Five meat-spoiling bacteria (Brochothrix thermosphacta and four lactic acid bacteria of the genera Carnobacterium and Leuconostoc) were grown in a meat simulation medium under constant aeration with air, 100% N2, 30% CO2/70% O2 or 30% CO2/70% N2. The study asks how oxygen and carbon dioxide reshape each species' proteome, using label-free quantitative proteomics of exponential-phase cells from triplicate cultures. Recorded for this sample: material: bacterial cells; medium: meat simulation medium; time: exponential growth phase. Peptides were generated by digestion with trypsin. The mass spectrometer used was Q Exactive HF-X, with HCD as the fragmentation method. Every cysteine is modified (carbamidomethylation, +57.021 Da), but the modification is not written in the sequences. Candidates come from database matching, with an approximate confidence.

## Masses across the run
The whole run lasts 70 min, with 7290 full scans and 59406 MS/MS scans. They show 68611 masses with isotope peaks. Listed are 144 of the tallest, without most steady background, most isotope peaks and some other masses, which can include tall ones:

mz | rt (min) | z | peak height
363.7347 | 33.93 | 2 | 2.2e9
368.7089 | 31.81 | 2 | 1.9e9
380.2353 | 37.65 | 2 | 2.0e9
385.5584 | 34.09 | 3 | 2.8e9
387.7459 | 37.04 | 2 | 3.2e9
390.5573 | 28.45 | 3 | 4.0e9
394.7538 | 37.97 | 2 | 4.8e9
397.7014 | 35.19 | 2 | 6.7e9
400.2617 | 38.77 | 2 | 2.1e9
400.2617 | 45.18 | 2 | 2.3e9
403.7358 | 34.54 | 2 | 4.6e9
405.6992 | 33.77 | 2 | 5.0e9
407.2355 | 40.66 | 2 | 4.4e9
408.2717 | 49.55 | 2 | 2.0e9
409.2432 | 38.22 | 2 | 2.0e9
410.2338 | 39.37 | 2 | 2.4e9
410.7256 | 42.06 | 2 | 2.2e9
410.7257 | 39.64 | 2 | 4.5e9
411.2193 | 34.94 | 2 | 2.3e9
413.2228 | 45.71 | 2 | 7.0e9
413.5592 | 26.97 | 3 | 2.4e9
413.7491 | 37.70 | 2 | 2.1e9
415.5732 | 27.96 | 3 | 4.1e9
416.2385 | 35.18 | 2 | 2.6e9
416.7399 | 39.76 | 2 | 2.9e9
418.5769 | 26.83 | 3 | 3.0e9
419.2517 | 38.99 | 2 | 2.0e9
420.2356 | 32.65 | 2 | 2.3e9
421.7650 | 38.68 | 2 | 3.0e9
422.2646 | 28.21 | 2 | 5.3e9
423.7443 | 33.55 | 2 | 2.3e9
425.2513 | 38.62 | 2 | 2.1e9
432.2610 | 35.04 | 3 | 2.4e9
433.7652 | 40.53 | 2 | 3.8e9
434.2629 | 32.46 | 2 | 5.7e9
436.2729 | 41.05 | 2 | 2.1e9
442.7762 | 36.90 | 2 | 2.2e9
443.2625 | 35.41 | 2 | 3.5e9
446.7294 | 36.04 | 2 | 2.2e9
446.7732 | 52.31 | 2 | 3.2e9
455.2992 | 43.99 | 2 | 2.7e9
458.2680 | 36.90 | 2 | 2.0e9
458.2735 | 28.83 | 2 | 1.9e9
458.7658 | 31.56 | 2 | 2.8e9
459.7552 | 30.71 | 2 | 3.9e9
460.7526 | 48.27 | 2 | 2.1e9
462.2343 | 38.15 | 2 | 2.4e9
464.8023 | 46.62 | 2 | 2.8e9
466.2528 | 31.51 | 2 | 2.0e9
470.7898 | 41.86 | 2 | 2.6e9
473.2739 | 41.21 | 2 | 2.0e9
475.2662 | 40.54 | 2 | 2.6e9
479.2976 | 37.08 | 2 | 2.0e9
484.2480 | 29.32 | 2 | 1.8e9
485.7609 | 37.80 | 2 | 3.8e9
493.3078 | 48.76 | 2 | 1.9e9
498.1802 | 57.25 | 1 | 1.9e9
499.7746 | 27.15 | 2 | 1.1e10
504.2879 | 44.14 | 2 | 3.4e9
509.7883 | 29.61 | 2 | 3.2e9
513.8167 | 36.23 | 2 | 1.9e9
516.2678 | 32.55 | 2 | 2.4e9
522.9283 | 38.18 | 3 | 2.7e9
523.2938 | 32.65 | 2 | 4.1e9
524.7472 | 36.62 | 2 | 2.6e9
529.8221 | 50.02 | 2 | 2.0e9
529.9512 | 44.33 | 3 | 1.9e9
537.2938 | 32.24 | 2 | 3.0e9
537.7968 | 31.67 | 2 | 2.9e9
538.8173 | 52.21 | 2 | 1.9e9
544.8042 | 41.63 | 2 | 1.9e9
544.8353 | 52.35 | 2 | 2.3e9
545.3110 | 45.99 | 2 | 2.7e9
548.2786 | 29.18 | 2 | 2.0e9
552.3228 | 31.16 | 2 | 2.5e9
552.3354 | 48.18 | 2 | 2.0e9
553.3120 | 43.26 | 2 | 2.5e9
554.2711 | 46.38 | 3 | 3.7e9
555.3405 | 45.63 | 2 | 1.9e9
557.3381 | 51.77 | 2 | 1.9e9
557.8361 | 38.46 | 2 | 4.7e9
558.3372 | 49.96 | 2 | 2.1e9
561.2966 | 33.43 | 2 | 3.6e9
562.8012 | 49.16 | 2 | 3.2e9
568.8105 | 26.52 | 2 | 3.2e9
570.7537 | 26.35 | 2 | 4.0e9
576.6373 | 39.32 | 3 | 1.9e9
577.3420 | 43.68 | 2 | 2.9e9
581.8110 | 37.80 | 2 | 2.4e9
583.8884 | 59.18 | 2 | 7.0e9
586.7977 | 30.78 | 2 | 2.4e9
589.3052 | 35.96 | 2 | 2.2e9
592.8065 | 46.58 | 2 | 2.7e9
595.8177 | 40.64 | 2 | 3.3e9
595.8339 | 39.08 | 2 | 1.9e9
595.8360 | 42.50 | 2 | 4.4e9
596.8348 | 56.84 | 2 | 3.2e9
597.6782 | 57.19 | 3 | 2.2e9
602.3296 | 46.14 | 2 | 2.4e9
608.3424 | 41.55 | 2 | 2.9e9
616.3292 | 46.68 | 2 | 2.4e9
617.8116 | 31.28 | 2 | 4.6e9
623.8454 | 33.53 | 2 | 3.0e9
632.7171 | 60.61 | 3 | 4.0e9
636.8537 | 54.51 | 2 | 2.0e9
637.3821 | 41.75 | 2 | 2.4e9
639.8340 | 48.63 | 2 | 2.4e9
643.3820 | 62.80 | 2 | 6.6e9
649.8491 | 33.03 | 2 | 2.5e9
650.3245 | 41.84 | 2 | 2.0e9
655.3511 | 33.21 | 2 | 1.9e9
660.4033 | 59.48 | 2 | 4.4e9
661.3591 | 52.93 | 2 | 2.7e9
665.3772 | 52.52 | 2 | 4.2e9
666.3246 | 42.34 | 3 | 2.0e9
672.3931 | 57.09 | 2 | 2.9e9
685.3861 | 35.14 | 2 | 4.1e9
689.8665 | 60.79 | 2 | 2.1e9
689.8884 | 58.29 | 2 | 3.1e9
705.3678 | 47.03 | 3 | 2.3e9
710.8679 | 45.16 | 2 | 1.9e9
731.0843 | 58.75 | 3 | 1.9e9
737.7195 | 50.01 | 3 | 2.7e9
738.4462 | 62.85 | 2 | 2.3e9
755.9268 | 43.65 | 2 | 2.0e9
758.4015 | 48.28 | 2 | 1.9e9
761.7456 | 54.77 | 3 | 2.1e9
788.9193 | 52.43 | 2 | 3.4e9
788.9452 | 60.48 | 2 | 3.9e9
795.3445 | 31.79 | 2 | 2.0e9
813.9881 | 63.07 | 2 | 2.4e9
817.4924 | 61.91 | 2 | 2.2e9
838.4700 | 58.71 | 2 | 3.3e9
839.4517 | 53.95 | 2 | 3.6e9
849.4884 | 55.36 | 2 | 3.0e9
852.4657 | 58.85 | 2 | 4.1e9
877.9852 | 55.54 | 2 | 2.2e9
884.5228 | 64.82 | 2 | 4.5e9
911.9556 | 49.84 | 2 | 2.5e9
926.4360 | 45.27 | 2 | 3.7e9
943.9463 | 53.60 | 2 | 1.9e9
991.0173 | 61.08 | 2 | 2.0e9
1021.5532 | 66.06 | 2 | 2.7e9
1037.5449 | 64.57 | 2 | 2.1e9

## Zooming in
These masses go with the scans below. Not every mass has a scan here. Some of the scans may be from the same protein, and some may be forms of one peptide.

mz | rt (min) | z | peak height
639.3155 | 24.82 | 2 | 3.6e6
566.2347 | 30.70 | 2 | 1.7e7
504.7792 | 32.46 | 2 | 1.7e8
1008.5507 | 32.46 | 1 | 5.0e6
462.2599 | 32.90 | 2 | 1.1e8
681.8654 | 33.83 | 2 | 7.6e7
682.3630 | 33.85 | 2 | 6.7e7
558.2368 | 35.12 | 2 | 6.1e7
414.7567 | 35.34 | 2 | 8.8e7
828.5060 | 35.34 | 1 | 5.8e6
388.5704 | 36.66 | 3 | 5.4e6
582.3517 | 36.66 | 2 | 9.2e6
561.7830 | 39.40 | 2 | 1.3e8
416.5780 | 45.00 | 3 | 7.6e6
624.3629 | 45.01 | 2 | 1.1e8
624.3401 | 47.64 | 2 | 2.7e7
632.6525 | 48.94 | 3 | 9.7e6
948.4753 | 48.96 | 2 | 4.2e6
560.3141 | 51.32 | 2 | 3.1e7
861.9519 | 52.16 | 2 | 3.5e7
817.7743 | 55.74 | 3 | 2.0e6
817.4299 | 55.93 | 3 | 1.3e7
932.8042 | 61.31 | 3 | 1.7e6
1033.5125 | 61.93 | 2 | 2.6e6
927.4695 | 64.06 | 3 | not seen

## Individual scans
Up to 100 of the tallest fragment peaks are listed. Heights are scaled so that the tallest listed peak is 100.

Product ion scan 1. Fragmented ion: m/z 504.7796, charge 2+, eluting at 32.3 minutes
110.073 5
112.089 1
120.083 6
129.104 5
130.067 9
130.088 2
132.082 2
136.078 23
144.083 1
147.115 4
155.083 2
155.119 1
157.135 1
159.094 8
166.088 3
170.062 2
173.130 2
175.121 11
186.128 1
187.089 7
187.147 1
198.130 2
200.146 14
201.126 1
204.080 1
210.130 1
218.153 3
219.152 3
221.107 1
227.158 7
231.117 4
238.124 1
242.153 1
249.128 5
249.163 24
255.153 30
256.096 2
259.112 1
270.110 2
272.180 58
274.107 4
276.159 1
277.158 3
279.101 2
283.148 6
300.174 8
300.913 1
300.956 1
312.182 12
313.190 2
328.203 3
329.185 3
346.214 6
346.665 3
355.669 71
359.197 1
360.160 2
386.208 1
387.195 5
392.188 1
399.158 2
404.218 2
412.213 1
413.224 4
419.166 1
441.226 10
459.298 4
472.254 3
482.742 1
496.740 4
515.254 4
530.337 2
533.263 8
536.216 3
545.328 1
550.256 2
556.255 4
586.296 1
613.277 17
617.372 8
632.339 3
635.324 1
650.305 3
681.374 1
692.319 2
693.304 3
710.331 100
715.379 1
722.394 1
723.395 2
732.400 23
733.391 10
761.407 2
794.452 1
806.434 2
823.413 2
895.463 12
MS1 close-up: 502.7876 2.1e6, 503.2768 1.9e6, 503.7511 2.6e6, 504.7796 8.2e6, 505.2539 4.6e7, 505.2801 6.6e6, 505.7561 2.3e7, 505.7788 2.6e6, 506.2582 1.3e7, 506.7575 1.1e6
Sequence: IYDSAIQAK - 0.99
From: Aspartate--tRNA ligase (aspS, A0A1D2K775)
Fragment annotation:
| m/z | ion |
|---|---|
| 249.16 | a(2) |
| 136.08 | Imm-Y |
| 732.40 | y(7) |
| 895.46 | y(8) |
| 617.37 | y(6) |
| 346.21 | y(3) |
| 129.10 | y(1)-H2O |
| 147.12 | y(1) |
| 459.30 | y(4) |
| 328.20 | y(3)-H2O |
| 329.19 | y(3)-NH3 |
| 277.16 | b(2) |
| 218.15 | y(2) |
| 130.09 | y(1)-NH3 |
| 530.34 | y(5) |
| 550.26 | b(5) |
| 201.13 | y(2)-NH3 |
| 392.19 | b(3) |
| 715.38 | y(7)-NH3 |

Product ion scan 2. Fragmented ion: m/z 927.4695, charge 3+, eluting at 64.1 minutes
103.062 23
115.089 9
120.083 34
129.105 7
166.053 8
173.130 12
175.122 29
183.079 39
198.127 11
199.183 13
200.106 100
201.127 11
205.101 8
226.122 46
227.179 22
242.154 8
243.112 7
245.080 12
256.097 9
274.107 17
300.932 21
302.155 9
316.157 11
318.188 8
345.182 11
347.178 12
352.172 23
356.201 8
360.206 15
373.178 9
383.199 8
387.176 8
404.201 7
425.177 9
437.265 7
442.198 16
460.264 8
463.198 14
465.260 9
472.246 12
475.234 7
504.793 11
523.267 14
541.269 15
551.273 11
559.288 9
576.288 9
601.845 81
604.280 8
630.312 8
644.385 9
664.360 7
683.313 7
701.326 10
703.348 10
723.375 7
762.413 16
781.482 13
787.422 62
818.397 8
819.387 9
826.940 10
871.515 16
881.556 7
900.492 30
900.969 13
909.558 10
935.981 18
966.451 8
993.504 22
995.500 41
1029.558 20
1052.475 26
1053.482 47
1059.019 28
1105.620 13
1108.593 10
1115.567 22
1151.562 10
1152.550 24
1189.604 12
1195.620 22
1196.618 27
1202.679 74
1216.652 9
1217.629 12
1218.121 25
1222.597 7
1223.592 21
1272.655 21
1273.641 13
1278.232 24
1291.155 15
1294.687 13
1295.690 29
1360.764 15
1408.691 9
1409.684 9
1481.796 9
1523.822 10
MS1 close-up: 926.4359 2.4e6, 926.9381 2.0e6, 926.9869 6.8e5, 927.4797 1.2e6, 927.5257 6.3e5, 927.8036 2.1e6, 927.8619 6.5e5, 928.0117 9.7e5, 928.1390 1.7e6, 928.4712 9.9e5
Sequence: AQFGFLMDAFEYGTPPHGGIALGLDR - 0.99
From: Aspartate--tRNA ligase (aspS, A0A1D2K775)
Fragment annotation:
| m/z | ion |
|---|---|
| 200.11 | b(2) |
| 601.85 | y(12)++ |
| 1202.68 | y(12) |
| 183.08 | b(2)-NH3 |
| 120.08 | Imm-F |
| 175.12 | y(1) |
| 1059.02 | y(20)++ |
| 1218.12 | y(23)++ iso1 |
| 1152.55 | b(22)-NH3++ |
| 352.17 | int FGF |
| 1115.57 | y(21)++ |
| 993.50 | y(19)++ |
| 935.98 | y(18)++ |
| 871.52 | y(9) |
| 762.41 | y(15)++ |
| 1360.76 | y(14) |
| 1291.16 | y(24)++ |
| 1105.62 | y(11) |
| 1217.63 | y(23)++ |
| 1189.60 | b(23)++ |
| 347.18 | b(3) |
| 551.27 | b(5) |
| 504.79 | y(10)++ |
| 1523.82 | y(15) |
| 826.94 | y(16)++ |
| 644.39 | y(6) |
| 465.26 | int FGFL |
| 460.26 | y(4) |
| 318.19 | int GFL |
| 387.18 | b(4)-NH3 |
| 242.15 | int GIA |
| 404.20 | b(4) |
| 664.36 | b(6) |
Another precursor seems to contribute: SLDEGQAVSFDVEDGQR (2+), giving b(2) 201.13, b(3) 316.16, y(3) 360.21, y(4) 475.23, y(5) 604.28, y(6) 703.35, y(9) 1052.48

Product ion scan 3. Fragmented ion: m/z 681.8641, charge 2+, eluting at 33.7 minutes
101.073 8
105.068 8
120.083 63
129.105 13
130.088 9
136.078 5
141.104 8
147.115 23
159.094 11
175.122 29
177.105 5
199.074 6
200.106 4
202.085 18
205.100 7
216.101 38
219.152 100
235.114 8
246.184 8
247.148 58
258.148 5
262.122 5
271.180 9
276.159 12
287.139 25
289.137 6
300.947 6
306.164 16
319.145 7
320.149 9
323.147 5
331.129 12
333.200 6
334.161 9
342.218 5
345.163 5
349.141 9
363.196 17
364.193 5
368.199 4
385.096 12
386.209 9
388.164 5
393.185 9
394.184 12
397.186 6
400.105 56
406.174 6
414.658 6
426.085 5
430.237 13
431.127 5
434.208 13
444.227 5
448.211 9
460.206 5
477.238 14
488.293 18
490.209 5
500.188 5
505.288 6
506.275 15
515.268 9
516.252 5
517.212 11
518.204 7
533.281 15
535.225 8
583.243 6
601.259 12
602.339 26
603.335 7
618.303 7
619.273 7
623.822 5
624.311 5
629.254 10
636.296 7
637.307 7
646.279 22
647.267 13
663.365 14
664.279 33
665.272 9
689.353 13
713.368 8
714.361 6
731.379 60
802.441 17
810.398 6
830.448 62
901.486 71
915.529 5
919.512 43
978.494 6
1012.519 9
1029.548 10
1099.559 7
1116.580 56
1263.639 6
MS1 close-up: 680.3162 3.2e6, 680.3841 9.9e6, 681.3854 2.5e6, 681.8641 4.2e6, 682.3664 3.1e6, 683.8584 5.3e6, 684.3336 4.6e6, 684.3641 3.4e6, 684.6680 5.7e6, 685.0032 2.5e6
Sequence: VFSQAVENGGQVK - 0.99
From: Aspartate--tRNA ligase (aspS, A0A1D2K775)
Fragment annotation:
| m/z | ion |
|---|---|
| 219.15 | a(2) |
| 901.49 | y(9) |
| 120.08 | Imm-F |
| 830.45 | y(8) |
| 731.38 | y(7) |
| 247.15 | b(2) |
| 1116.58 | y(11) |
| 216.10 | int SQ |
| 602.34 | y(6) |
| 287.14 | int SQA |
| 147.12 | y(1) |
| 488.29 | y(5) |
| 506.28 | y(10)-H2O++ |
| 533.28 | b(5) |
| 129.11 | y(1)-H2O |
| 434.21 | int FSQA |
| 1029.55 | y(10) |
| 130.09 | y(1)-NH3 |
| 386.21 | int SQAV |
| 1012.52 | y(10)-NH3 |
| 101.07 | Imm-Q |
| 713.37 | y(7)-H2O |
| 246.18 | y(2) |
| 1099.56 | y(11)-NH3 |
| 505.29 | a(5) |
| 1263.64 | y(12) |
| 444.23 | b(4)-H2O |
| 516.25 | b(5)-NH3 |
| 200.11 | int QA |

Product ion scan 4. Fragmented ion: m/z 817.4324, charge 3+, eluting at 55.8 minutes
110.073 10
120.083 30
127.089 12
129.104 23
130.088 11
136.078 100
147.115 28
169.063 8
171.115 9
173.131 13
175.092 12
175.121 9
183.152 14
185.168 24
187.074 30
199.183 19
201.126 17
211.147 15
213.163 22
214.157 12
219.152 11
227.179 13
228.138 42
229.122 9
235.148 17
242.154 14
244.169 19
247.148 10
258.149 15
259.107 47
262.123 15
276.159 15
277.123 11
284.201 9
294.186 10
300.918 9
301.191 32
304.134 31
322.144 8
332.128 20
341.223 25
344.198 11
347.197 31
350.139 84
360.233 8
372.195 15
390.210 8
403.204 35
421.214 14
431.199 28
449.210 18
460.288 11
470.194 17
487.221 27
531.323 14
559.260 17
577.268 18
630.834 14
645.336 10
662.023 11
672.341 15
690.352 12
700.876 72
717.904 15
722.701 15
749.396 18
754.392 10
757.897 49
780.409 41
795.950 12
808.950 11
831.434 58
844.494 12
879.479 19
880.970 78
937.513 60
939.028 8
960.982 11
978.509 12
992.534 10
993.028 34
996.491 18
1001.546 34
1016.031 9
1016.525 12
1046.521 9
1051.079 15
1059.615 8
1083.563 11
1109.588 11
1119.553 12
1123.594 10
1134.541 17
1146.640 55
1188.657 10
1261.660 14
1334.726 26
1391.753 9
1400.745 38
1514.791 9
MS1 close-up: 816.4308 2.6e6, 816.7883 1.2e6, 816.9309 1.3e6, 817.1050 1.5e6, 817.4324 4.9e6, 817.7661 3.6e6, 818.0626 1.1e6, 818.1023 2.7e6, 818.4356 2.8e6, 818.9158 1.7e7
Sequence: EGYVQIVFNPDESKEALAIAEK - 0.99
From: Aspartate--tRNA ligase (aspS, A0A1D2K775)
Fragment annotation:
| m/z | ion |
|---|---|
| 136.08 | Imm-Y |
| 350.14 | b(3) |
| 880.97 | y(16)++ |
| 700.88 | y(13)++ |
| 937.51 | y(17)++ |
| 831.43 | y(15)++ |
| 757.90 | y(14)++ |
| 228.14 | int VQ |
| 1400.75 | y(13) |
| 1001.55 | y(18)++ |
| 993.03 | y(18)-NH3++ |
| 347.20 | y(3) |
| 187.07 | b(2) |
| 120.08 | Imm-F |
| 431.20 | b(4)-H2O |
| 147.12 | y(1) |
| 341.22 | int VQI |
| 185.17 | int IV-CO |
| 129.10 | y(1)-H2O |
| 213.16 | int IV |
| 332.13 | b(3)-H2O |
| 577.27 | b(5) |
| 449.21 | b(4) |
| 559.26 | b(5)-H2O |
| 672.34 | b(6)-H2O |
| 262.12 | int FN |
| 258.15 | y(2)-H2O |
| 276.16 | y(2) |
| 1051.08 | y(19)++ |
| 421.21 | a(4) |
| 531.32 | y(5) |
| 242.15 | int QI |
| 690.35 | b(6) |
| 214.16 | int QI-CO |
| 844.49 | y(8) |
| 460.29 | y(4) |
| 130.09 | y(1)-NH3 |
| 219.15 | int VF-CO |
| 247.15 | int VF |
| 992.53 | y(18)-H2O++ |
| 1188.66 | y(11) |
| 1123.59 | y(20)-H2O++ |
| 1514.79 | y(14) |
| 322.14 | a(3) |
| 169.06 | b(2)-H2O |
| 1059.62 | y(10) |
| 360.23 | int IVF |
Another precursor seems to contribute: SGNLDPAVVPYLMEK (2+), giving b(3) 259.11, b(4) 372.20, b(5) 487.22, y(6) 780.41, y(7) 879.48, y(10) 1146.64, y(11) 1261.66

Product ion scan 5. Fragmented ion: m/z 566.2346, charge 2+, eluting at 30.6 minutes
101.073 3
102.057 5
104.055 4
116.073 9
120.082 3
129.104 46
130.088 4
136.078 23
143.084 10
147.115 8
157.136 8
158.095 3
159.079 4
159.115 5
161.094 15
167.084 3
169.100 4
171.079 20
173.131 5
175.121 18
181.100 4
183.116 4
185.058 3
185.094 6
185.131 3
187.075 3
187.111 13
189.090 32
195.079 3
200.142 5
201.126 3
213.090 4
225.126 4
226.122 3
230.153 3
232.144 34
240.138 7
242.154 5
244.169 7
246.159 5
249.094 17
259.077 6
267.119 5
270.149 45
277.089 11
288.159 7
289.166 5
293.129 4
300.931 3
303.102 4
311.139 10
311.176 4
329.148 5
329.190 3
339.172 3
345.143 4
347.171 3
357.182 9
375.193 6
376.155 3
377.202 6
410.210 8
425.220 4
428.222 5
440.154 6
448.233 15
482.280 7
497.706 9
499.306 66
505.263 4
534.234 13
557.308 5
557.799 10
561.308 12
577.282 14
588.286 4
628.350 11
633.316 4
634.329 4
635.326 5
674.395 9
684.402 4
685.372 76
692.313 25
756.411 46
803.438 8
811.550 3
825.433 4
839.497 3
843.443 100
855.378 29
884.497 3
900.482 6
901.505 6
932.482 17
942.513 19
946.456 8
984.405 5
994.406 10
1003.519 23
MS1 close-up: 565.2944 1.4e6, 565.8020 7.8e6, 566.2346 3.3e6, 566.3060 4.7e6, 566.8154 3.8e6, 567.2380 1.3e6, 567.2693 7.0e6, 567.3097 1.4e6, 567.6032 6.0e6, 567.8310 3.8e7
Sequence: M[+15.9949]EYDEAMAR - 0.99
From: Aspartate--tRNA ligase (aspS, A0A1D2K775)
Fragment annotation:
| m/z | ion |
|---|---|
| 855.38 | y(7) |
| 692.31 | y(6) |
| 136.08 | Imm-Y |
| 175.12 | y(1) |
| 249.09 | a(2) |
| 577.28 | y(5) |
| 534.23 | prec-CH4SO++ |
| 277.09 | b(2) |
| 377.20 | y(3) |
| 440.15 | b(3) |
| 259.08 | b(2)-H2O |
| 246.16 | y(2) |
| 102.06 | Imm-E |
| 104.06 | Imm-M |
| 213.09 | b(2)-CH4SO |
| 376.16 | b(3)-CH4SO |
| 158.10 | y(1)-NH3 |

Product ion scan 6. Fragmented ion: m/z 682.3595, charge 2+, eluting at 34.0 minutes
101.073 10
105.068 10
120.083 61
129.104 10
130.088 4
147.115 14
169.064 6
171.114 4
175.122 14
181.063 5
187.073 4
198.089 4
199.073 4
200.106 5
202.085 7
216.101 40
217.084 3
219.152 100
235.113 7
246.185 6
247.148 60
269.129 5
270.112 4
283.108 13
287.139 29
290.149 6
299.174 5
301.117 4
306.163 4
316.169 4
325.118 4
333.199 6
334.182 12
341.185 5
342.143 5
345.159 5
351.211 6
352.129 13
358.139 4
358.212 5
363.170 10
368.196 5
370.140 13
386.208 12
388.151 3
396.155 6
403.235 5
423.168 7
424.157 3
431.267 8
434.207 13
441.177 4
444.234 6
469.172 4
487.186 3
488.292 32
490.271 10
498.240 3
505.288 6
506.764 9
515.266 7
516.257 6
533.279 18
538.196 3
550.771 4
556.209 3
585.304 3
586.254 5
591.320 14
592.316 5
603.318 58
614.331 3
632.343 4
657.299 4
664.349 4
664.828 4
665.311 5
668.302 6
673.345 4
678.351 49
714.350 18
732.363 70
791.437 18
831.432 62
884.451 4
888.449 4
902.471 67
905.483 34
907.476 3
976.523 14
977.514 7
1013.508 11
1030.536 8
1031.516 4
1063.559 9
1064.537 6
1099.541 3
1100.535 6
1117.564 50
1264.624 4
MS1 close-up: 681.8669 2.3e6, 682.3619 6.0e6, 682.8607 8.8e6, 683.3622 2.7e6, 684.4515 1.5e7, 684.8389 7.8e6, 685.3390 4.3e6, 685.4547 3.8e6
Compared with scan 3, the neutral mass is about 0.99 Da heavier. Recurring here: scan 3's b(2), b(5), y(1), y(2) and y(5). Moved by the same mass: scan 3's y(6) to 603.32, y(7) to 732.36, y(8) to 831.43, y(9) to 902.47, y(10) to 1030.54.
Sequence: VFSQAVEN[+0.9840]GGQVK - 0.99
From: Aspartate--tRNA ligase (aspS, A0A1D2K775)
Fragment annotation:
| m/z | ion |
|---|---|
| 219.15 | a(2) |
| 732.36 | y(7) |
| 902.47 | y(9) |
| 831.43 | y(8) |
| 120.08 | Imm-F |
| 247.15 | b(2) |
| 603.32 | y(6) |
| 1117.56 | y(11) |
| 216.10 | int SQ |
| 488.29 | y(5) |
| 287.14 | int SQA |
| 714.35 | y(7)-H2O |
| 533.28 | b(5) |
| 147.12 | y(1) |
| 434.21 | int FSQA |
| 334.18 | b(3) |
| 386.21 | int SQAV |
| 1013.51 | y(10)-NH3 |
| 101.07 | Imm-Q |
| 363.17 | int FSQ |
| 129.10 | y(1)-H2O |
| 506.76 | y(10)-H2O++ |
| 431.27 | y(4) |
| 1030.54 | y(10) |
| 235.11 | int FS |
| 515.27 | b(5)-H2O |
| 516.26 | b(5)-NH3 |
| 505.29 | a(5) |
| 1100.54 | y(11)-NH3 |
| 444.23 | b(4)-H2O |
| 246.19 | y(2) |
| 269.13 | int SQA-H2O |
| 200.11 | int QA |
| 345.16 | int FSQ-H2O |
| 299.17 | int QAV |
| 198.09 | int SQ-H2O |
| 884.45 | y(9)-H2O |
| 316.17 | b(3)-H2O |
| 358.14 | int N[+0.9840]GGQ |
| 130.09 | y(1)-NH3 |
| 550.77 | y(11)-NH3++ |
| 673.35 | prec-H2O++ |
| 632.34 | b(6) |
| 1264.62 | y(12) |
| 171.11 | int AV |

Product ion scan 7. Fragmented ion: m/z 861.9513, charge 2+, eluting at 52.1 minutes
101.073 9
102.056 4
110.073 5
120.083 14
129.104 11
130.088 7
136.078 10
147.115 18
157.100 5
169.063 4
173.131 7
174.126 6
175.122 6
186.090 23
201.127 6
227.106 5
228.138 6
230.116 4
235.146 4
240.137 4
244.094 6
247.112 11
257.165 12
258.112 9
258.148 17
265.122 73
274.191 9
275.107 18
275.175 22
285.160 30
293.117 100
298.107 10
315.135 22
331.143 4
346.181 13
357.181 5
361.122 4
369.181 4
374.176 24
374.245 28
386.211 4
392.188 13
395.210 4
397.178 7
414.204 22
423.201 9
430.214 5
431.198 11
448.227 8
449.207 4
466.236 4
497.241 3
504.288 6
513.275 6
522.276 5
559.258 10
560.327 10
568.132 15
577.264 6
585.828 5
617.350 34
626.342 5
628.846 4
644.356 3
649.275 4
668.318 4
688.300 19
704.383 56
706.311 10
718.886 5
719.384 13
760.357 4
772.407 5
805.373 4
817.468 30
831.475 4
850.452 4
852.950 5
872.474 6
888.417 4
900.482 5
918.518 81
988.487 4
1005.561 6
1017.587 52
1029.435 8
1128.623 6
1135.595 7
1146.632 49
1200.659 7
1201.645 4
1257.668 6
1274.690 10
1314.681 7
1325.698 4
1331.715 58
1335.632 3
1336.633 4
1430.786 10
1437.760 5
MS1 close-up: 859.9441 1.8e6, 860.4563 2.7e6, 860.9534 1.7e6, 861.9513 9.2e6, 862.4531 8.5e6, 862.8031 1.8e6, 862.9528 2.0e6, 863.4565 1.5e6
Sequence: EYVGQEVTLSGWVQK - 0.99
From: Aspartate--tRNA ligase (aspS, A0A1D2K775)
Fragment annotation:
| m/z | ion |
|---|---|
| 293.12 | b(2) |
| 918.52 | y(8) |
| 265.12 | a(2) |
| 1331.72 | y(12) |
| 704.38 | y(6) |
| 1017.59 | y(9) |
| 1146.63 | y(10) |
| 617.35 | y(5) |
| 817.47 | y(7) |
| 285.16 | int VGQ |
| 374.25 | y(3) |
| 374.18 | b(3)-H2O |
| 186.09 | int GQ |
| 275.18 | y(2) |
| 414.20 | int VGQE |
| 315.14 | int GQE |
| 688.30 | b(6)-H2O |
| 275.11 | b(2)-H2O |
| 147.12 | y(1) |
| 258.15 | y(2)-NH3 |
| 392.19 | b(3) |
| 257.17 | y(2)-H2O |
| 129.10 | y(1)-H2O |
| 431.20 | b(4)-H2O |
| 136.08 | Imm-Y |
| 1430.79 | y(13) |
| 706.31 | b(6) |
| 1274.69 | y(11) |
| 560.33 | y(4) |
| 559.26 | b(5)-H2O |
| 101.07 | Imm-Q |
| 258.11 | int QE |
| 448.23 | int YVGQ |
| 130.09 | y(1)-NH3 |
| 173.13 | int VT-CO |
| 1314.68 | y(12)-NH3 |
| 228.14 | int VQ |
| 577.26 | b(5) |
| 201.13 | int VT |
| 1128.62 | y(10)-H2O |
| 1257.67 | y(11)-NH3 |
| 157.10 | int VG |
| 357.18 | int QEV |
| 852.95 | prec-H2O++ |
| 430.21 | int SGWV |
| 331.14 | int SGW |
| 628.85 | y(11)-H2O++ |
| 102.06 | a(1) |
| 449.21 | b(4) |
| 888.42 | b(8)-H2O |
| 230.12 | int QE-CO |

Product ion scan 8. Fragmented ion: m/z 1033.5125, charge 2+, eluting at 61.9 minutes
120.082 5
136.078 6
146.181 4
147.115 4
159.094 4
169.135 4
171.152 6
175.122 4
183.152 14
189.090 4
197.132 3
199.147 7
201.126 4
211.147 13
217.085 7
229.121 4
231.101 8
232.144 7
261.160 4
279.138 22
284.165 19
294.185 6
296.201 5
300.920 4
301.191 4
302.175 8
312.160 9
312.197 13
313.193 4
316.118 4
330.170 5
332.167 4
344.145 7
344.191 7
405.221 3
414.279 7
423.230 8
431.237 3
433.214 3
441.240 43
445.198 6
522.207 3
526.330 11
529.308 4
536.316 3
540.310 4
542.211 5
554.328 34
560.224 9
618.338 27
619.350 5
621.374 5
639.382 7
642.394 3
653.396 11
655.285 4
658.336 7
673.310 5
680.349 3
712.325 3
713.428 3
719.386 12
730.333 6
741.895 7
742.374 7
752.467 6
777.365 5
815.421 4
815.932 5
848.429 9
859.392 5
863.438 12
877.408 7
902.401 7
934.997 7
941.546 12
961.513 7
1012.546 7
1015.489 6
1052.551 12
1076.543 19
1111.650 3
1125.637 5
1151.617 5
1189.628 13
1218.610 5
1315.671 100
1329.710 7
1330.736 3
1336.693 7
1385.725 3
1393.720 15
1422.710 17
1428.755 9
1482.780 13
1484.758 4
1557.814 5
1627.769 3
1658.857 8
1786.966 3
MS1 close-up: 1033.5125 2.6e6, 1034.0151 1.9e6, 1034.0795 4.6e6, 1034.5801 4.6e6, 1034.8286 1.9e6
Sequence: DTLDDLGFIDIETPM[+15.9949]LNK - 0.90
From: Aspartate--tRNA ligase (aspS, A0A1D2K775)
Fragment annotation:
| m/z | ion |
|---|---|
| 441.24 | int IETP |
| 618.34 | y(5) |
| 1076.54 | y(9) |
| 1393.72 | y(12) |
| 1189.63 | y(10) |
| 719.39 | y(6) |
| 560.22 | b(5) |
| 848.43 | y(7) |
| 312.16 | b(3)-H2O |
| 302.18 | a(3) |
| 1336.69 | y(11) |
| 877.41 | b(8) |
| 1012.55 | y(9)-CH4SO |
| 217.09 | b(2) |
| 961.51 | y(8) |
| 445.20 | b(4) |
| 730.33 | b(7) |
| 330.17 | b(3) |
| 673.31 | b(6) |
| 859.39 | b(8)-H2O |
| 120.08 | Imm-F |
| 542.21 | b(5)-H2O |
| 1218.61 | b(11) |
| 261.16 | y(2) |
| 189.09 | a(2) |
| 147.12 | y(1) |
| 712.33 | b(7)-H2O |
| 433.21 | int DLGF |

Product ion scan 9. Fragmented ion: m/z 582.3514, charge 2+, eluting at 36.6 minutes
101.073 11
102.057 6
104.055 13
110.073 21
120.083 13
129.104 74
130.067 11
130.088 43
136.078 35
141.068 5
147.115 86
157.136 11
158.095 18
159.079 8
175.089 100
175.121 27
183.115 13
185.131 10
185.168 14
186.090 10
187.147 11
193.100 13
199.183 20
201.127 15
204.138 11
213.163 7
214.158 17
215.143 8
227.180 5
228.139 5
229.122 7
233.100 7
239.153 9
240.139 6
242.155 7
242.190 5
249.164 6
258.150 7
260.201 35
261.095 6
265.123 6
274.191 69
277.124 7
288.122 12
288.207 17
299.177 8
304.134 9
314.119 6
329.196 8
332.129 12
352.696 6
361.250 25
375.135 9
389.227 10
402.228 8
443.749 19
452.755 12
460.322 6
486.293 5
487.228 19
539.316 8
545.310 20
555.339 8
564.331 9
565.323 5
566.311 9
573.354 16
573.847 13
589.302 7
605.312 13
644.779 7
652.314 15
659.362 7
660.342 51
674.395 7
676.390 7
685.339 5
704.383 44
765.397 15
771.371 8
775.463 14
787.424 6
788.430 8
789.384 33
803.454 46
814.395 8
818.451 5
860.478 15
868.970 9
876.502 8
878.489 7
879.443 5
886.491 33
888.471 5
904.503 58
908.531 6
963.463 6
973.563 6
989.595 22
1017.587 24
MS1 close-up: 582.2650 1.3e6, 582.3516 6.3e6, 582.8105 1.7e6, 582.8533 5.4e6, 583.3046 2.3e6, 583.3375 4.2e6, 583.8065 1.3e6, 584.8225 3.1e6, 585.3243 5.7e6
Sequence: VRGEYVVTIK - 0.99
From: Aspartate--tRNA ligase (aspS, A0A1D2K775)
Fragment annotation:
| m/z | ion |
|---|---|
| 147.12 | y(1) |
| 129.10 | y(1)-H2O |
| 904.50 | b(8) |
| 803.45 | b(7) |
| 704.38 | b(6) |
| 130.09 | y(1)-NH3 |
| 136.08 | Imm-Y |
| 260.20 | y(2) |
| 886.49 | b(8)-H2O |
| 361.25 | y(3) |
| 1017.59 | b(9) |
| 989.60 | a(9) |
| 443.75 | b(8)-H2O++ |
| 605.31 | b(5) |
| 452.76 | b(8)++ |
| 239.15 | b(2)-NH3 |
| 876.50 | a(8) |
| 402.23 | b(7)++ |
| 676.39 | a(6) |
| 102.06 | Imm-E |
| 352.70 | b(6)++ |
| 908.53 | y(8) |
| 460.32 | y(4) |
| 242.19 | y(2)-H2O |
Another precursor seems to contribute: TGEILYQGER (2+), giving b(2) 159.08, y(1) 175.12, b(3) 288.12, y(5) 652.31, y(6) 765.40, y(7) 878.49

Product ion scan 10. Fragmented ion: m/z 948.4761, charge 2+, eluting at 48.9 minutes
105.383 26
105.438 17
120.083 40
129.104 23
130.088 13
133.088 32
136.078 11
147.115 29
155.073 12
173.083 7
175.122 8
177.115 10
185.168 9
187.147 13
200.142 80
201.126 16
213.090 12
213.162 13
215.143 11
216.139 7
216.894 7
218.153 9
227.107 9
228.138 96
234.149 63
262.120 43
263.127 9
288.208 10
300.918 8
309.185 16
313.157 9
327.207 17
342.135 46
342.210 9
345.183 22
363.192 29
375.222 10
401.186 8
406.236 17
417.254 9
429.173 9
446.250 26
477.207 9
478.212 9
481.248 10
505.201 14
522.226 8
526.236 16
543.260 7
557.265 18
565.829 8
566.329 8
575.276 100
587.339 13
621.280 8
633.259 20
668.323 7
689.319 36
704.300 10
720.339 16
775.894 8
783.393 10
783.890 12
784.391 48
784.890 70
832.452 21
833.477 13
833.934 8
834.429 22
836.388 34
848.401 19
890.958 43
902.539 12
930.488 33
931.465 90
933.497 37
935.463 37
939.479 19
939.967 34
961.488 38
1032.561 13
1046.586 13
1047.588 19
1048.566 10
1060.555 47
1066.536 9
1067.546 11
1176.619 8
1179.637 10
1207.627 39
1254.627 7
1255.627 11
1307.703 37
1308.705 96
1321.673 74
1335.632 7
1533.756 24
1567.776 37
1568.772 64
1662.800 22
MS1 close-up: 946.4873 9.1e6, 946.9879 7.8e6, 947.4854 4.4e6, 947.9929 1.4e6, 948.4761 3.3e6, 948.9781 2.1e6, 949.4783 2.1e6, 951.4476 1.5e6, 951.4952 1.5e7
Sequence: DREGYVQIVFNPDESK - 0.99
From: Aspartate--tRNA ligase (aspS, A0A1D2K775)
Fragment annotation:
| m/z | ion |
|---|---|
| 575.28 | y(5) |
| 1321.67 | b(11) |
| 234.15 | y(2) |
| 1060.56 | b(9) |
| 342.14 | int PDE |
| 890.96 | y(15)++ |
| 120.08 | Imm-F |
| 1207.63 | b(10) |
| 961.49 | b(8) |
| 933.50 | a(8) |
| 935.46 | y(8) |
| 689.32 | y(6) |
| 939.97 | prec-NH3++ |
| 836.39 | y(7) |
| 363.19 | y(3) |
| 147.12 | y(1) |
| 1533.76 | b(13) |
| 129.10 | y(1)-H2O |
| 345.18 | y(3)-H2O |
| 1662.80 | b(14) |
| 848.40 | b(7) |
| 557.27 | y(5)-H2O |
| 720.34 | b(6) |
| 130.09 | y(1)-NH3 |
| 1032.56 | a(9) |
| 136.08 | Imm-Y |
| 1179.64 | a(10) |
| 481.25 | b(8)++ |
| 401.19 | b(3) |
| 216.14 | y(2)-H2O |

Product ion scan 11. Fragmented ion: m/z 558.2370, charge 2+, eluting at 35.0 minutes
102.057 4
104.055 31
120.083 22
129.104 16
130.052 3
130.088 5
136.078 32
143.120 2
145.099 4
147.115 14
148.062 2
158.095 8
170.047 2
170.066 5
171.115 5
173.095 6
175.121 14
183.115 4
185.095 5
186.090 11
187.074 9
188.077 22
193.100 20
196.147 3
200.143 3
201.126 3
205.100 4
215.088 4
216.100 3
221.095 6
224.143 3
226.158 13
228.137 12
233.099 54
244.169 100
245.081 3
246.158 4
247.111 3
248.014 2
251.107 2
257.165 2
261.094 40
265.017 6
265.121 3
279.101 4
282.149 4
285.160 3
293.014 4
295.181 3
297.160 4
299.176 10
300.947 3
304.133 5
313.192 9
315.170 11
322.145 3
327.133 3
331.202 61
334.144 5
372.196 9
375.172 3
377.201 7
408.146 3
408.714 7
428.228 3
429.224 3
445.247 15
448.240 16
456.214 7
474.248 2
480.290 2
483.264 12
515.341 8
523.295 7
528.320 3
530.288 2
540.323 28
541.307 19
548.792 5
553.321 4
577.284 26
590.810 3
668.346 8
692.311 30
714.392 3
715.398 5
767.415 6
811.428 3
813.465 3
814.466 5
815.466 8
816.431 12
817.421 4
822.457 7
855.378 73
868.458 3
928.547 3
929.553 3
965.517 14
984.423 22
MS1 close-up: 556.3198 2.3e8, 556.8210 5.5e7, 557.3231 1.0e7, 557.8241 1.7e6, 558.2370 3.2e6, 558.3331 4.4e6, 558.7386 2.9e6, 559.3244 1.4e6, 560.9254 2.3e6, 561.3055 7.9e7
Relative to scan 5, this peptide measures about 16.00 Da lighter. Recurring here: that scan's y(1), y(2), y(3), y(5), y(6) and y(7). Shifted by that mass: that scan's b(2) to 261.09.
Sequence: MEYDEAMAR - 0.99
From: Aspartate--tRNA ligase (aspS, A0A1D2K775)
Fragment annotation:
| m/z | ion |
|---|---|
| 855.38 | y(7) |
| 233.10 | a(2) |
| 261.09 | b(2) |
| 136.08 | Imm-Y |
| 104.06 | Imm-M |
| 692.31 | y(6) |
| 577.28 | y(5) |
| 984.42 | y(8) |
| 448.24 | y(4) |
| 175.12 | y(1) |
| 158.10 | y(1)-NH3 |
| 377.20 | y(3) |
| 246.16 | y(2) |
| 102.06 | Imm-E |
| 408.15 | int EYD |

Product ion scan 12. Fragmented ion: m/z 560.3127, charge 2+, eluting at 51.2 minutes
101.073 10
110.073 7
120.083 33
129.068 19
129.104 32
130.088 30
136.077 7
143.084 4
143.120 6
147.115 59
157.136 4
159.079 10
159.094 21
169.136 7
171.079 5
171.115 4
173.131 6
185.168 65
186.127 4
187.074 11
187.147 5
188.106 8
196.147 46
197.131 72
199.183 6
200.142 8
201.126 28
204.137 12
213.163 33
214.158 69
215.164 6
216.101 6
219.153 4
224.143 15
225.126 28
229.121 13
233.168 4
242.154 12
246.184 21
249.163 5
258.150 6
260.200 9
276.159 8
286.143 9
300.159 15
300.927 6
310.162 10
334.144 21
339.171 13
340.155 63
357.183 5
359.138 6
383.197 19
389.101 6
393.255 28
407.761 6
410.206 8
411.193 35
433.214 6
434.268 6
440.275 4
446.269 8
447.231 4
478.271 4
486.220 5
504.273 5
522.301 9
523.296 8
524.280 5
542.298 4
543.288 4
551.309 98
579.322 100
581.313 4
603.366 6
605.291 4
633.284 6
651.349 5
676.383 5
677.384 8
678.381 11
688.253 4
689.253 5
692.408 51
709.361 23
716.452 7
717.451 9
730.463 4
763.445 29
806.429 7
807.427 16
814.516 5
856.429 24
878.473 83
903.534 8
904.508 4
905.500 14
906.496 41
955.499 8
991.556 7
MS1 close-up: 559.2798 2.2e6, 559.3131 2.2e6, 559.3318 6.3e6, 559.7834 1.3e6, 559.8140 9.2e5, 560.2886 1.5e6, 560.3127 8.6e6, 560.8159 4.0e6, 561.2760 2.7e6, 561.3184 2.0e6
Sequence: QIDALGEFVK - 0.99
From: Aspartate--tRNA ligase (aspS, A0A1D2K775)
Fragment annotation:
| m/z | ion |
|---|---|
| 579.32 | y(5) |
| 551.31 | prec-H2O++ |
| 878.47 | y(8) |
| 214.16 | a(2) |
| 340.16 | b(3)-NH3 |
| 147.12 | y(1) |
| 692.41 | y(6) |
| 411.19 | b(4)-NH3 |
| 120.08 | Imm-F |
| 129.10 | y(1)-H2O |
| 130.09 | y(1)-NH3 |
| 763.45 | y(7) |
| 225.13 | b(2)-NH3 |
| 393.26 | y(3) |
| 201.13 | int ID-CO |
| 856.43 | b(8)-H2O |
| 709.36 | b(7)-H2O |
| 246.18 | y(2) |
| 334.14 | int GEF |
| 300.16 | int IDA |
| 224.14 | b(2)-H2O |
| 229.12 | int ID |
| 339.17 | b(3)-H2O |
| 242.15 | b(2) |
| 187.07 | int DA |
| 159.08 | int DA-CO |
| 101.07 | a(1) |
| 522.30 | y(4) |
| 955.50 | b(9)-H2O |
| 523.30 | b(5)-H2O |
| 410.21 | b(4)-H2O |
| 991.56 | y(9) |
| 433.21 | int GEFV |
| 143.12 | int LG-CO |
| 524.28 | b(5)-NH3 |
| 357.18 | b(3) |
| 447.23 | int LGEF |
| 171.12 | int LG |

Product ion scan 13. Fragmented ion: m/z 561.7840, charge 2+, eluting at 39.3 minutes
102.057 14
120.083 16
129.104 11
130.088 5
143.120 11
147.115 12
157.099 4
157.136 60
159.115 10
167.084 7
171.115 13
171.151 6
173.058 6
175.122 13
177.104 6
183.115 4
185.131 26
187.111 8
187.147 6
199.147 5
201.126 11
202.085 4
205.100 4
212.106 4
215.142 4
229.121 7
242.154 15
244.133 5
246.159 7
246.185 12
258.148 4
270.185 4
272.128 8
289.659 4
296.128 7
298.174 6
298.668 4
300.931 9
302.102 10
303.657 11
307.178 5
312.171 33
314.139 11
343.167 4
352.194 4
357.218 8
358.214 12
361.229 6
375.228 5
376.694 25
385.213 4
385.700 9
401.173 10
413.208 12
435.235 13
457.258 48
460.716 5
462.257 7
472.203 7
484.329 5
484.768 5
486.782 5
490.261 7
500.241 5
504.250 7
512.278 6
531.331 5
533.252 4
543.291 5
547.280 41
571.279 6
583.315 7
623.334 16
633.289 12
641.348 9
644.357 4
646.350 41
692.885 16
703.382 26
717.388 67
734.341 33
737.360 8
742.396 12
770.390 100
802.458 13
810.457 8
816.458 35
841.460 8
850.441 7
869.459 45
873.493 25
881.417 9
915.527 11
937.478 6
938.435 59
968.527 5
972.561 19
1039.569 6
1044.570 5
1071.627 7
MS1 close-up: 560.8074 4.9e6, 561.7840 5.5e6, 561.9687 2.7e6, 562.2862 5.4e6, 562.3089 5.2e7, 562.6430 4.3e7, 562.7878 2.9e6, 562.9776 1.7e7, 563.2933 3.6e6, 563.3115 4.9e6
Sequence: ALGFTEEEAR - 0.99
From: Aspartate--tRNA ligase (aspS, A0A1D2K775)
Fragment annotation:
| m/z | ion |
|---|---|
| 157.14 | a(2) |
| 938.44 | y(8) |
| 734.34 | y(6) |
| 185.13 | b(2) |
| 120.08 | Imm-F |
| 242.15 | b(3) |
| 102.06 | Imm-E |
| 175.12 | y(1) |
| 633.29 | y(5) |
| 881.42 | y(7) |
| 504.25 | y(4) |
| 246.16 | y(2) |
| 460.72 | y(8)-H2O++ |
Another precursor seems to contribute: RVSNPSEVVAVGDEVK (3+), giving y(1) 147.12, y(2) 246.19, y(3) 375.23, b(4) 457.26, y(4) 490.26, y(5) 547.28, b(6) 641.35, y(6) 646.35, y(7) 717.39, b(7) 770.39, y(8) 816.46, b(8) 869.46, y(9) 915.53, b(9) 968.53, b(10) 1039.57, y(10) 1044.57

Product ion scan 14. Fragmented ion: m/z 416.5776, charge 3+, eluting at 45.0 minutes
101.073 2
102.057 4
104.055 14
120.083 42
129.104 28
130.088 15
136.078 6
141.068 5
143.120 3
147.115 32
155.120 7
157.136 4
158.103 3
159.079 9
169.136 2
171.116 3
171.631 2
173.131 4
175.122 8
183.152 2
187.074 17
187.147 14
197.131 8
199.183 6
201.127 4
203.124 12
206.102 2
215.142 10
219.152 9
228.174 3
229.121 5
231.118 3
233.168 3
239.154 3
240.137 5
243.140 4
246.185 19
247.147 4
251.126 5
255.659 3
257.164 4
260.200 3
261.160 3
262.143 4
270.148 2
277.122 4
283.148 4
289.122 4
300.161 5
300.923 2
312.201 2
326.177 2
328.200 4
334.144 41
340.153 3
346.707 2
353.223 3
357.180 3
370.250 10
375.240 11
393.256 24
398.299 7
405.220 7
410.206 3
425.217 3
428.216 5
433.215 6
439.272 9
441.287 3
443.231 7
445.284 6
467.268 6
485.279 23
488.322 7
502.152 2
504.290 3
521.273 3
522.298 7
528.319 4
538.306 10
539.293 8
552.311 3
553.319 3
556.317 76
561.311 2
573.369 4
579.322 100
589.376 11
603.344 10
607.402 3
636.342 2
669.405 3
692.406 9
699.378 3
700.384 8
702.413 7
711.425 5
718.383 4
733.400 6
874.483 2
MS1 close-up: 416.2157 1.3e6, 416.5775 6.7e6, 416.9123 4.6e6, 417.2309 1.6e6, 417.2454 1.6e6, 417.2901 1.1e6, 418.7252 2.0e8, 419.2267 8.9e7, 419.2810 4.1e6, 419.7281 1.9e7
Compared with scan 12, the neutral mass is about 128.10 Da heavier. Recurring here: scan 12's y(1), y(2), y(3), y(4), y(5) and y(6). Moved by the same mass: scan 12's b(2) to 370.25 (b(3) here), b(3) to 485.28 (b(4) here).
Sequence: KQIDALGEFVK - 0.99
From: Aspartate--tRNA ligase (aspS, A0A1D2K775)
Fragment annotation:
| m/z | ion |
|---|---|
| 579.32 | y(5) |
| 556.32 | b(5) |
| 120.08 | Imm-F |
| 334.14 | int GEF |
| 147.12 | y(1) |
| 129.10 | y(1)-H2O |
| 393.26 | y(3) |
| 485.28 | b(4) |
| 246.19 | y(2) |
| 187.07 | int DA |
| 130.09 | y(1)-NH3 |
| 370.25 | b(3) |
| 538.31 | b(5)-H2O |
| 692.41 | y(6) |
| 219.15 | int FV-CO |
| 159.08 | int DA-CO |
| 539.29 | b(5)-NH3 |
| 197.13 | y(3)++ |
| 522.30 | y(4) |
| 433.22 | int GEFV |
| 467.27 | b(4)-H2O |
| 300.16 | int IDA |
| 240.14 | b(2)-NH3 |
| 229.12 | int ID |
| 528.32 | a(5) |
| 257.16 | b(2) |
| 102.06 | Imm-E |
| 247.15 | int FV |
| 243.14 | b(4)++ |
| 277.12 | int EF |
| 201.13 | int ID-CO |
| 239.15 | b(2)-H2O |
| 228.17 | y(2)-H2O |
| 504.29 | y(4)-H2O |
| 171.12 | int LG |
| 353.22 | b(3)-NH3 |
| 143.12 | int LG-CO |
| 357.18 | int QID |
| 669.41 | b(6) |
| 101.07 | Imm-Q |
| 561.31 | y(5)-H2O |
| 346.71 | y(6)++ |
| 270.15 | b(5)-NH3++ |

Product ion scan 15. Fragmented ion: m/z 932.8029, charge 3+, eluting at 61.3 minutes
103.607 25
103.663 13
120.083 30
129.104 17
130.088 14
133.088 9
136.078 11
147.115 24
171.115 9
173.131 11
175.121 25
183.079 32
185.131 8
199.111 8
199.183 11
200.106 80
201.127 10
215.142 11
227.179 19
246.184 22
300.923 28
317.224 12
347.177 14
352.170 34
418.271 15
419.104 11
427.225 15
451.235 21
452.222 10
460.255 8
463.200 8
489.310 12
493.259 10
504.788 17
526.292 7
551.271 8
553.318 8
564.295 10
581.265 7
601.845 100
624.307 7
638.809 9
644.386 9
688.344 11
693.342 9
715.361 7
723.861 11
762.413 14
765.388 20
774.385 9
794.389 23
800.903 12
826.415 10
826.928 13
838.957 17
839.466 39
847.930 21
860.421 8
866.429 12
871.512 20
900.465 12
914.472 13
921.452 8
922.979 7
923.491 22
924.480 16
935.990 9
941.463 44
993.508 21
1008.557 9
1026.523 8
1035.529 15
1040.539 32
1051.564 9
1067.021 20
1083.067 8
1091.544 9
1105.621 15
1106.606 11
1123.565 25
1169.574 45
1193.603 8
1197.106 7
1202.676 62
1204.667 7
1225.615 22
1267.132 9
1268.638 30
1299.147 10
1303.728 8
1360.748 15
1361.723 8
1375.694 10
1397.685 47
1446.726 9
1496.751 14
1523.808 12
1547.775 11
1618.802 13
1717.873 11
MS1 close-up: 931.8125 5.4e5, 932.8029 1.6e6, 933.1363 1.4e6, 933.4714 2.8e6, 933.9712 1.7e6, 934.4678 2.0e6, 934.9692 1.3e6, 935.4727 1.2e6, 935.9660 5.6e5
Against scan 2, the neutral mass is about 16.00 Da heavier. Shared peaks include that scan's y(12), y(12)++, y(14), y(15), y(15)++, y(16)++, y(18)++ and y(19)++. Shifted by that mass, divided by the ion's charge: that scan's y(20)++ to 1067.02, y(21)++ to 1123.57, y(23)++ to 1225.62, y(24)++ to 1299.15.
Sequence: AQFGFLM[+15.9949]DAFEYGTPPHGGIALGLDR - 0.99
From: Aspartate--tRNA ligase (aspS, A0A1D2K775)
Fragment annotation:
| m/z | ion |
|---|---|
| 601.85 | y(12)++ |
| 200.11 | b(2) |
| 1202.68 | y(12) |
| 352.17 | int FGF |
| 183.08 | b(2)-NH3 |
| 120.08 | Imm-F |
| 1123.57 | y(21)++ |
| 175.12 | y(1) |
| 1225.62 | y(23)++ |
| 993.51 | y(19)++ |
| 1067.02 | y(20)++ |
| 871.51 | y(9) |
| 504.79 | y(10)++ |
| 1105.62 | y(11) |
| 1360.75 | y(14) |
| 347.18 | b(3) |
| 762.41 | y(15)++ |
| 826.93 | y(16)++ |
| 900.47 | y(17)++ |
| 866.43 | y(24)+++ |
| 1523.81 | y(15) |
| 136.08 | Imm-Y |
| 1299.15 | y(24)++ |
| 644.39 | y(6) |
| 1008.56 | y(10) |
| 935.99 | y(18)++ |
| 460.26 | y(4) |
| 1303.73 | y(13) |
| 551.27 | b(5) |
| 553.32 | y(11)++ |
| 1197.11 | y(22)++ |
Another precursor seems to contribute: GNPTVEVEVFTEAGGFGR (2+), giving y(5) 493.26, y(6) 564.30, y(7) 693.34, y(8) 794.39, y(9) 941.46, y(11) 1169.57, y(12) 1268.64, y(13) 1397.69, y(14) 1496.75

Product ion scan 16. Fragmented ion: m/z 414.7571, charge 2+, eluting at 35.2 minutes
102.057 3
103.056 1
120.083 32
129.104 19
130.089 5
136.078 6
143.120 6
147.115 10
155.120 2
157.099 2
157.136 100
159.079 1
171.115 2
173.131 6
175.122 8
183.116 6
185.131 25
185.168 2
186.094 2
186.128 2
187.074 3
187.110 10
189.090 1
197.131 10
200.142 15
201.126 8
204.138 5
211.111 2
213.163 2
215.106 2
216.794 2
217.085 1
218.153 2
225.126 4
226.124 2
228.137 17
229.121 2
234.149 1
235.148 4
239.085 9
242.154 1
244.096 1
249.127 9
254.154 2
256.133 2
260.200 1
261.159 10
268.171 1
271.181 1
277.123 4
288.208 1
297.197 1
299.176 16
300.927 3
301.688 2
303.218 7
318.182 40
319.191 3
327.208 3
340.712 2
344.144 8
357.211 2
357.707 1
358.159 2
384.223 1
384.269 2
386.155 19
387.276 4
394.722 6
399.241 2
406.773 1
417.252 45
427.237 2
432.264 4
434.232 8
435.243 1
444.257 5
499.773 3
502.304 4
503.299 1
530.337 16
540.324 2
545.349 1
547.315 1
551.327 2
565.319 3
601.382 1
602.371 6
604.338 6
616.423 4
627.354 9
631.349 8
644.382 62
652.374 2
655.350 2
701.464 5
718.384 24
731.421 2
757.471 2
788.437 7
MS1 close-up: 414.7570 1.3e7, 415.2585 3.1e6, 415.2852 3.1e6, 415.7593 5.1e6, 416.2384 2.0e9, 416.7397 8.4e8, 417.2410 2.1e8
Sequence: AINIVGGGK - 0.99
From: Aspartate--tRNA ligase (aspS, A0A1D2K775)
Fragment annotation:
| m/z | ion |
|---|---|
| 157.14 | a(2) |
| 644.38 | y(7) |
| 417.25 | y(5) |
| 318.18 | y(4) |
| 185.13 | b(2) |
| 129.10 | y(1)-H2O |
| 228.14 | int IN |
| 530.34 | y(6) |
| 299.18 | b(3) |
| 200.14 | int IN-CO |
| 147.12 | y(1) |
| 261.16 | y(3) |
| 187.11 | y(2)-NH3 |
| 627.35 | y(7)-NH3 |
| 130.09 | y(1)-NH3 |
| 204.14 | y(2) |
| 327.21 | int NIV |
| 157.10 | int VG |
| 186.13 | y(2)-H2O |
| 185.17 | int IV-CO |
| 551.33 | b(6)-NH3 |
| 213.16 | int IV |
| 757.47 | y(8) |
| 271.18 | a(3) |

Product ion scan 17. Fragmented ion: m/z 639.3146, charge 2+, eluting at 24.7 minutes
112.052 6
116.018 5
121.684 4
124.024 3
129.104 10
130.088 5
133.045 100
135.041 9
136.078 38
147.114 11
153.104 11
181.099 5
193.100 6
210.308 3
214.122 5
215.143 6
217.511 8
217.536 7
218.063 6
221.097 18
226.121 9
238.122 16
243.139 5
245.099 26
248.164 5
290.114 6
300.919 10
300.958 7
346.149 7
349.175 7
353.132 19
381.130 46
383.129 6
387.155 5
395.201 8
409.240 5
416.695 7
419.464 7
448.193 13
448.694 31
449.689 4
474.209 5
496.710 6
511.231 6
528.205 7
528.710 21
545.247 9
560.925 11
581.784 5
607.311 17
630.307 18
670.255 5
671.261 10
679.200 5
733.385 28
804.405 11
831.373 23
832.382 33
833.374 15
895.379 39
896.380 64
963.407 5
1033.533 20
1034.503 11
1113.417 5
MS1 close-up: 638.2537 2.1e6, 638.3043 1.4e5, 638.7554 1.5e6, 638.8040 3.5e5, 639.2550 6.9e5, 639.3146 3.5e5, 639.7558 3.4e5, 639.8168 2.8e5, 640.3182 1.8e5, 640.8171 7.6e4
Sequence: PM[+15.9949]TQAPSTVSDK - 0.98
From: Aspartate--tRNA ligase (aspS, A0A1D2K775)
Fragment annotation:
| m/z | ion |
|---|---|
| 733.39 | y(7) |
| 245.10 | b(2) |
| 1033.53 | y(10) |
| 630.31 | prec-H2O++ |
| 147.11 | y(1) |
| 129.10 | y(1)-H2O |
| 545.25 | b(5) |
| 349.18 | y(3) |
| 346.15 | b(3) |
| 181.10 | b(2)-CH4SO |
| 130.09 | y(1)-NH3 |
| 474.21 | b(4) |
| 581.78 | y(11)-H2O++ |

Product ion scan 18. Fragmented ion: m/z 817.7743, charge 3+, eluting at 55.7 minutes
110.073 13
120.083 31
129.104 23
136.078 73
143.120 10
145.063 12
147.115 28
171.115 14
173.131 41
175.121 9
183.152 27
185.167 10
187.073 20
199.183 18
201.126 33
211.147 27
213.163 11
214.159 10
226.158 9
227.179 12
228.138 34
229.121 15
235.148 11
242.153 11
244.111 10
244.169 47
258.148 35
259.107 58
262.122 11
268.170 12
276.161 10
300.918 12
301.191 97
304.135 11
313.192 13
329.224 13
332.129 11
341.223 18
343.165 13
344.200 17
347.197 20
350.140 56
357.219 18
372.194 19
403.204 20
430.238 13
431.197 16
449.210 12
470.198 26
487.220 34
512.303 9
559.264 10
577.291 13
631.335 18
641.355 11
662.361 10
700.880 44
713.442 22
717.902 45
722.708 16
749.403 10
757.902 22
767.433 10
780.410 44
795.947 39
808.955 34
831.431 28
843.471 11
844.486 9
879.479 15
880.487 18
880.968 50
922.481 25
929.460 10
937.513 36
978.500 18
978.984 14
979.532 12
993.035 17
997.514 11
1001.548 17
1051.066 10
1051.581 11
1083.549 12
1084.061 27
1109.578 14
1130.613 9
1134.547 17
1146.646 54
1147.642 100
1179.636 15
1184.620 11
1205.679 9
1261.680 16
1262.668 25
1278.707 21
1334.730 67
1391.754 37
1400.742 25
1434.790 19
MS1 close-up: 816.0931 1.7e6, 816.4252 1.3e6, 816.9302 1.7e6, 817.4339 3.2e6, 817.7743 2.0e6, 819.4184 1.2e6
Sequence: EGYVQIVFNPDESKEALAIAEK picked at isotope +1 - 0.90
From: Aspartate--tRNA ligase (aspS, A0A1D2K775)
Fragment annotation:
| m/z | ion |
|---|---|
| 136.08 | Imm-Y |
| 350.14 | b(3) |
| 880.97 | y(16)++ |
| 700.88 | y(13)++ |
| 937.51 | y(17)++ |
| 258.15 | y(2)-H2O |
| 120.08 | Imm-F |
| 147.12 | y(1) |
| 831.43 | y(15)++ |
| 1400.74 | y(13) |
| 129.10 | y(1)-H2O |
| 757.90 | y(14)++ |
| 347.20 | y(3) |
| 187.07 | b(2) |
| 341.22 | int VQI |
| 993.04 | y(18)-NH3++ |
| 1001.55 | y(18)++ |
| 431.20 | b(4)-H2O |
| 449.21 | b(4) |
| 332.13 | b(3)-H2O |
| 276.16 | y(2) |
| 1051.07 | y(19)++ |
| 559.26 | b(5)-H2O |
| 844.49 | y(8) |

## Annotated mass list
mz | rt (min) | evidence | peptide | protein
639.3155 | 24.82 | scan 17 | PM[+15.9949]TQAPSTVSDK | aspS
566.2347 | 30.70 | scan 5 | M[+15.9949]EYDEAMAR | aspS
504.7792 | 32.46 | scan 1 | IYDSAIQAK | aspS
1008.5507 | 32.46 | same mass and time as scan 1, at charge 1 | IYDSAIQAK | aspS
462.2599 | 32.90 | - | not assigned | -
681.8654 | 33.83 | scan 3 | VFSQAVENGGQVK | aspS
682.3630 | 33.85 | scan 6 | VFSQAVEN[+0.9840]GGQVK | aspS
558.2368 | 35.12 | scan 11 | MEYDEAMAR | aspS
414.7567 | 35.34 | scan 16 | AINIVGGGK | aspS
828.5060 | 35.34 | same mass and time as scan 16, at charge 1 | AINIVGGGK | aspS
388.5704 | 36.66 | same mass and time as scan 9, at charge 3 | VRGEYVVTIK | aspS
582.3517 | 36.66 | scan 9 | VRGEYVVTIK | aspS
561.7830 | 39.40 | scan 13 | ALGFTEEEAR | aspS
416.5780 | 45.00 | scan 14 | KQIDALGEFVK | aspS
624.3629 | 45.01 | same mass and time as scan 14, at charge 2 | KQIDALGEFVK | aspS
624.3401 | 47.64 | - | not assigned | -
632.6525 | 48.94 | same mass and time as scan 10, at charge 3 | DREGYVQIVFNPDESK | aspS
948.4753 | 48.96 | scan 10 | DREGYVQIVFNPDESK | aspS
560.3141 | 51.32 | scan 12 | QIDALGEFVK | aspS
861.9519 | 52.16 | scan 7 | EYVGQEVTLSGWVQK | aspS
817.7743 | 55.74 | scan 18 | EGYVQIVFNPDESKEALAIAEK picked at isotope +1 | aspS
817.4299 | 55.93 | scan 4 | EGYVQIVFNPDESKEALAIAEK | aspS
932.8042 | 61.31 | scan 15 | AQFGFLM[+15.9949]DAFEYGTPPHGGIALGLDR | aspS
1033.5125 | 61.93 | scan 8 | DTLDDLGFIDIETPM[+15.9949]LNK | aspS
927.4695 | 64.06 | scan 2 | AQFGFLMDAFEYGTPPHGGIALGLDR | aspS

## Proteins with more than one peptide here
- Scans 1, 2, 3, 4, 5, 6, 7, 8, 9, 10, 11, 12, 13, 14, 15, 16, 17 and 18: 14 peptides of Aspartate--tRNA ligase (aspS, A0A1D2K775). These scans cover residues 14-28, 42-75, 155-172, 276-284, 312-333, 338-348, 492-500, 504-539 and 565-576 of its 590 residues.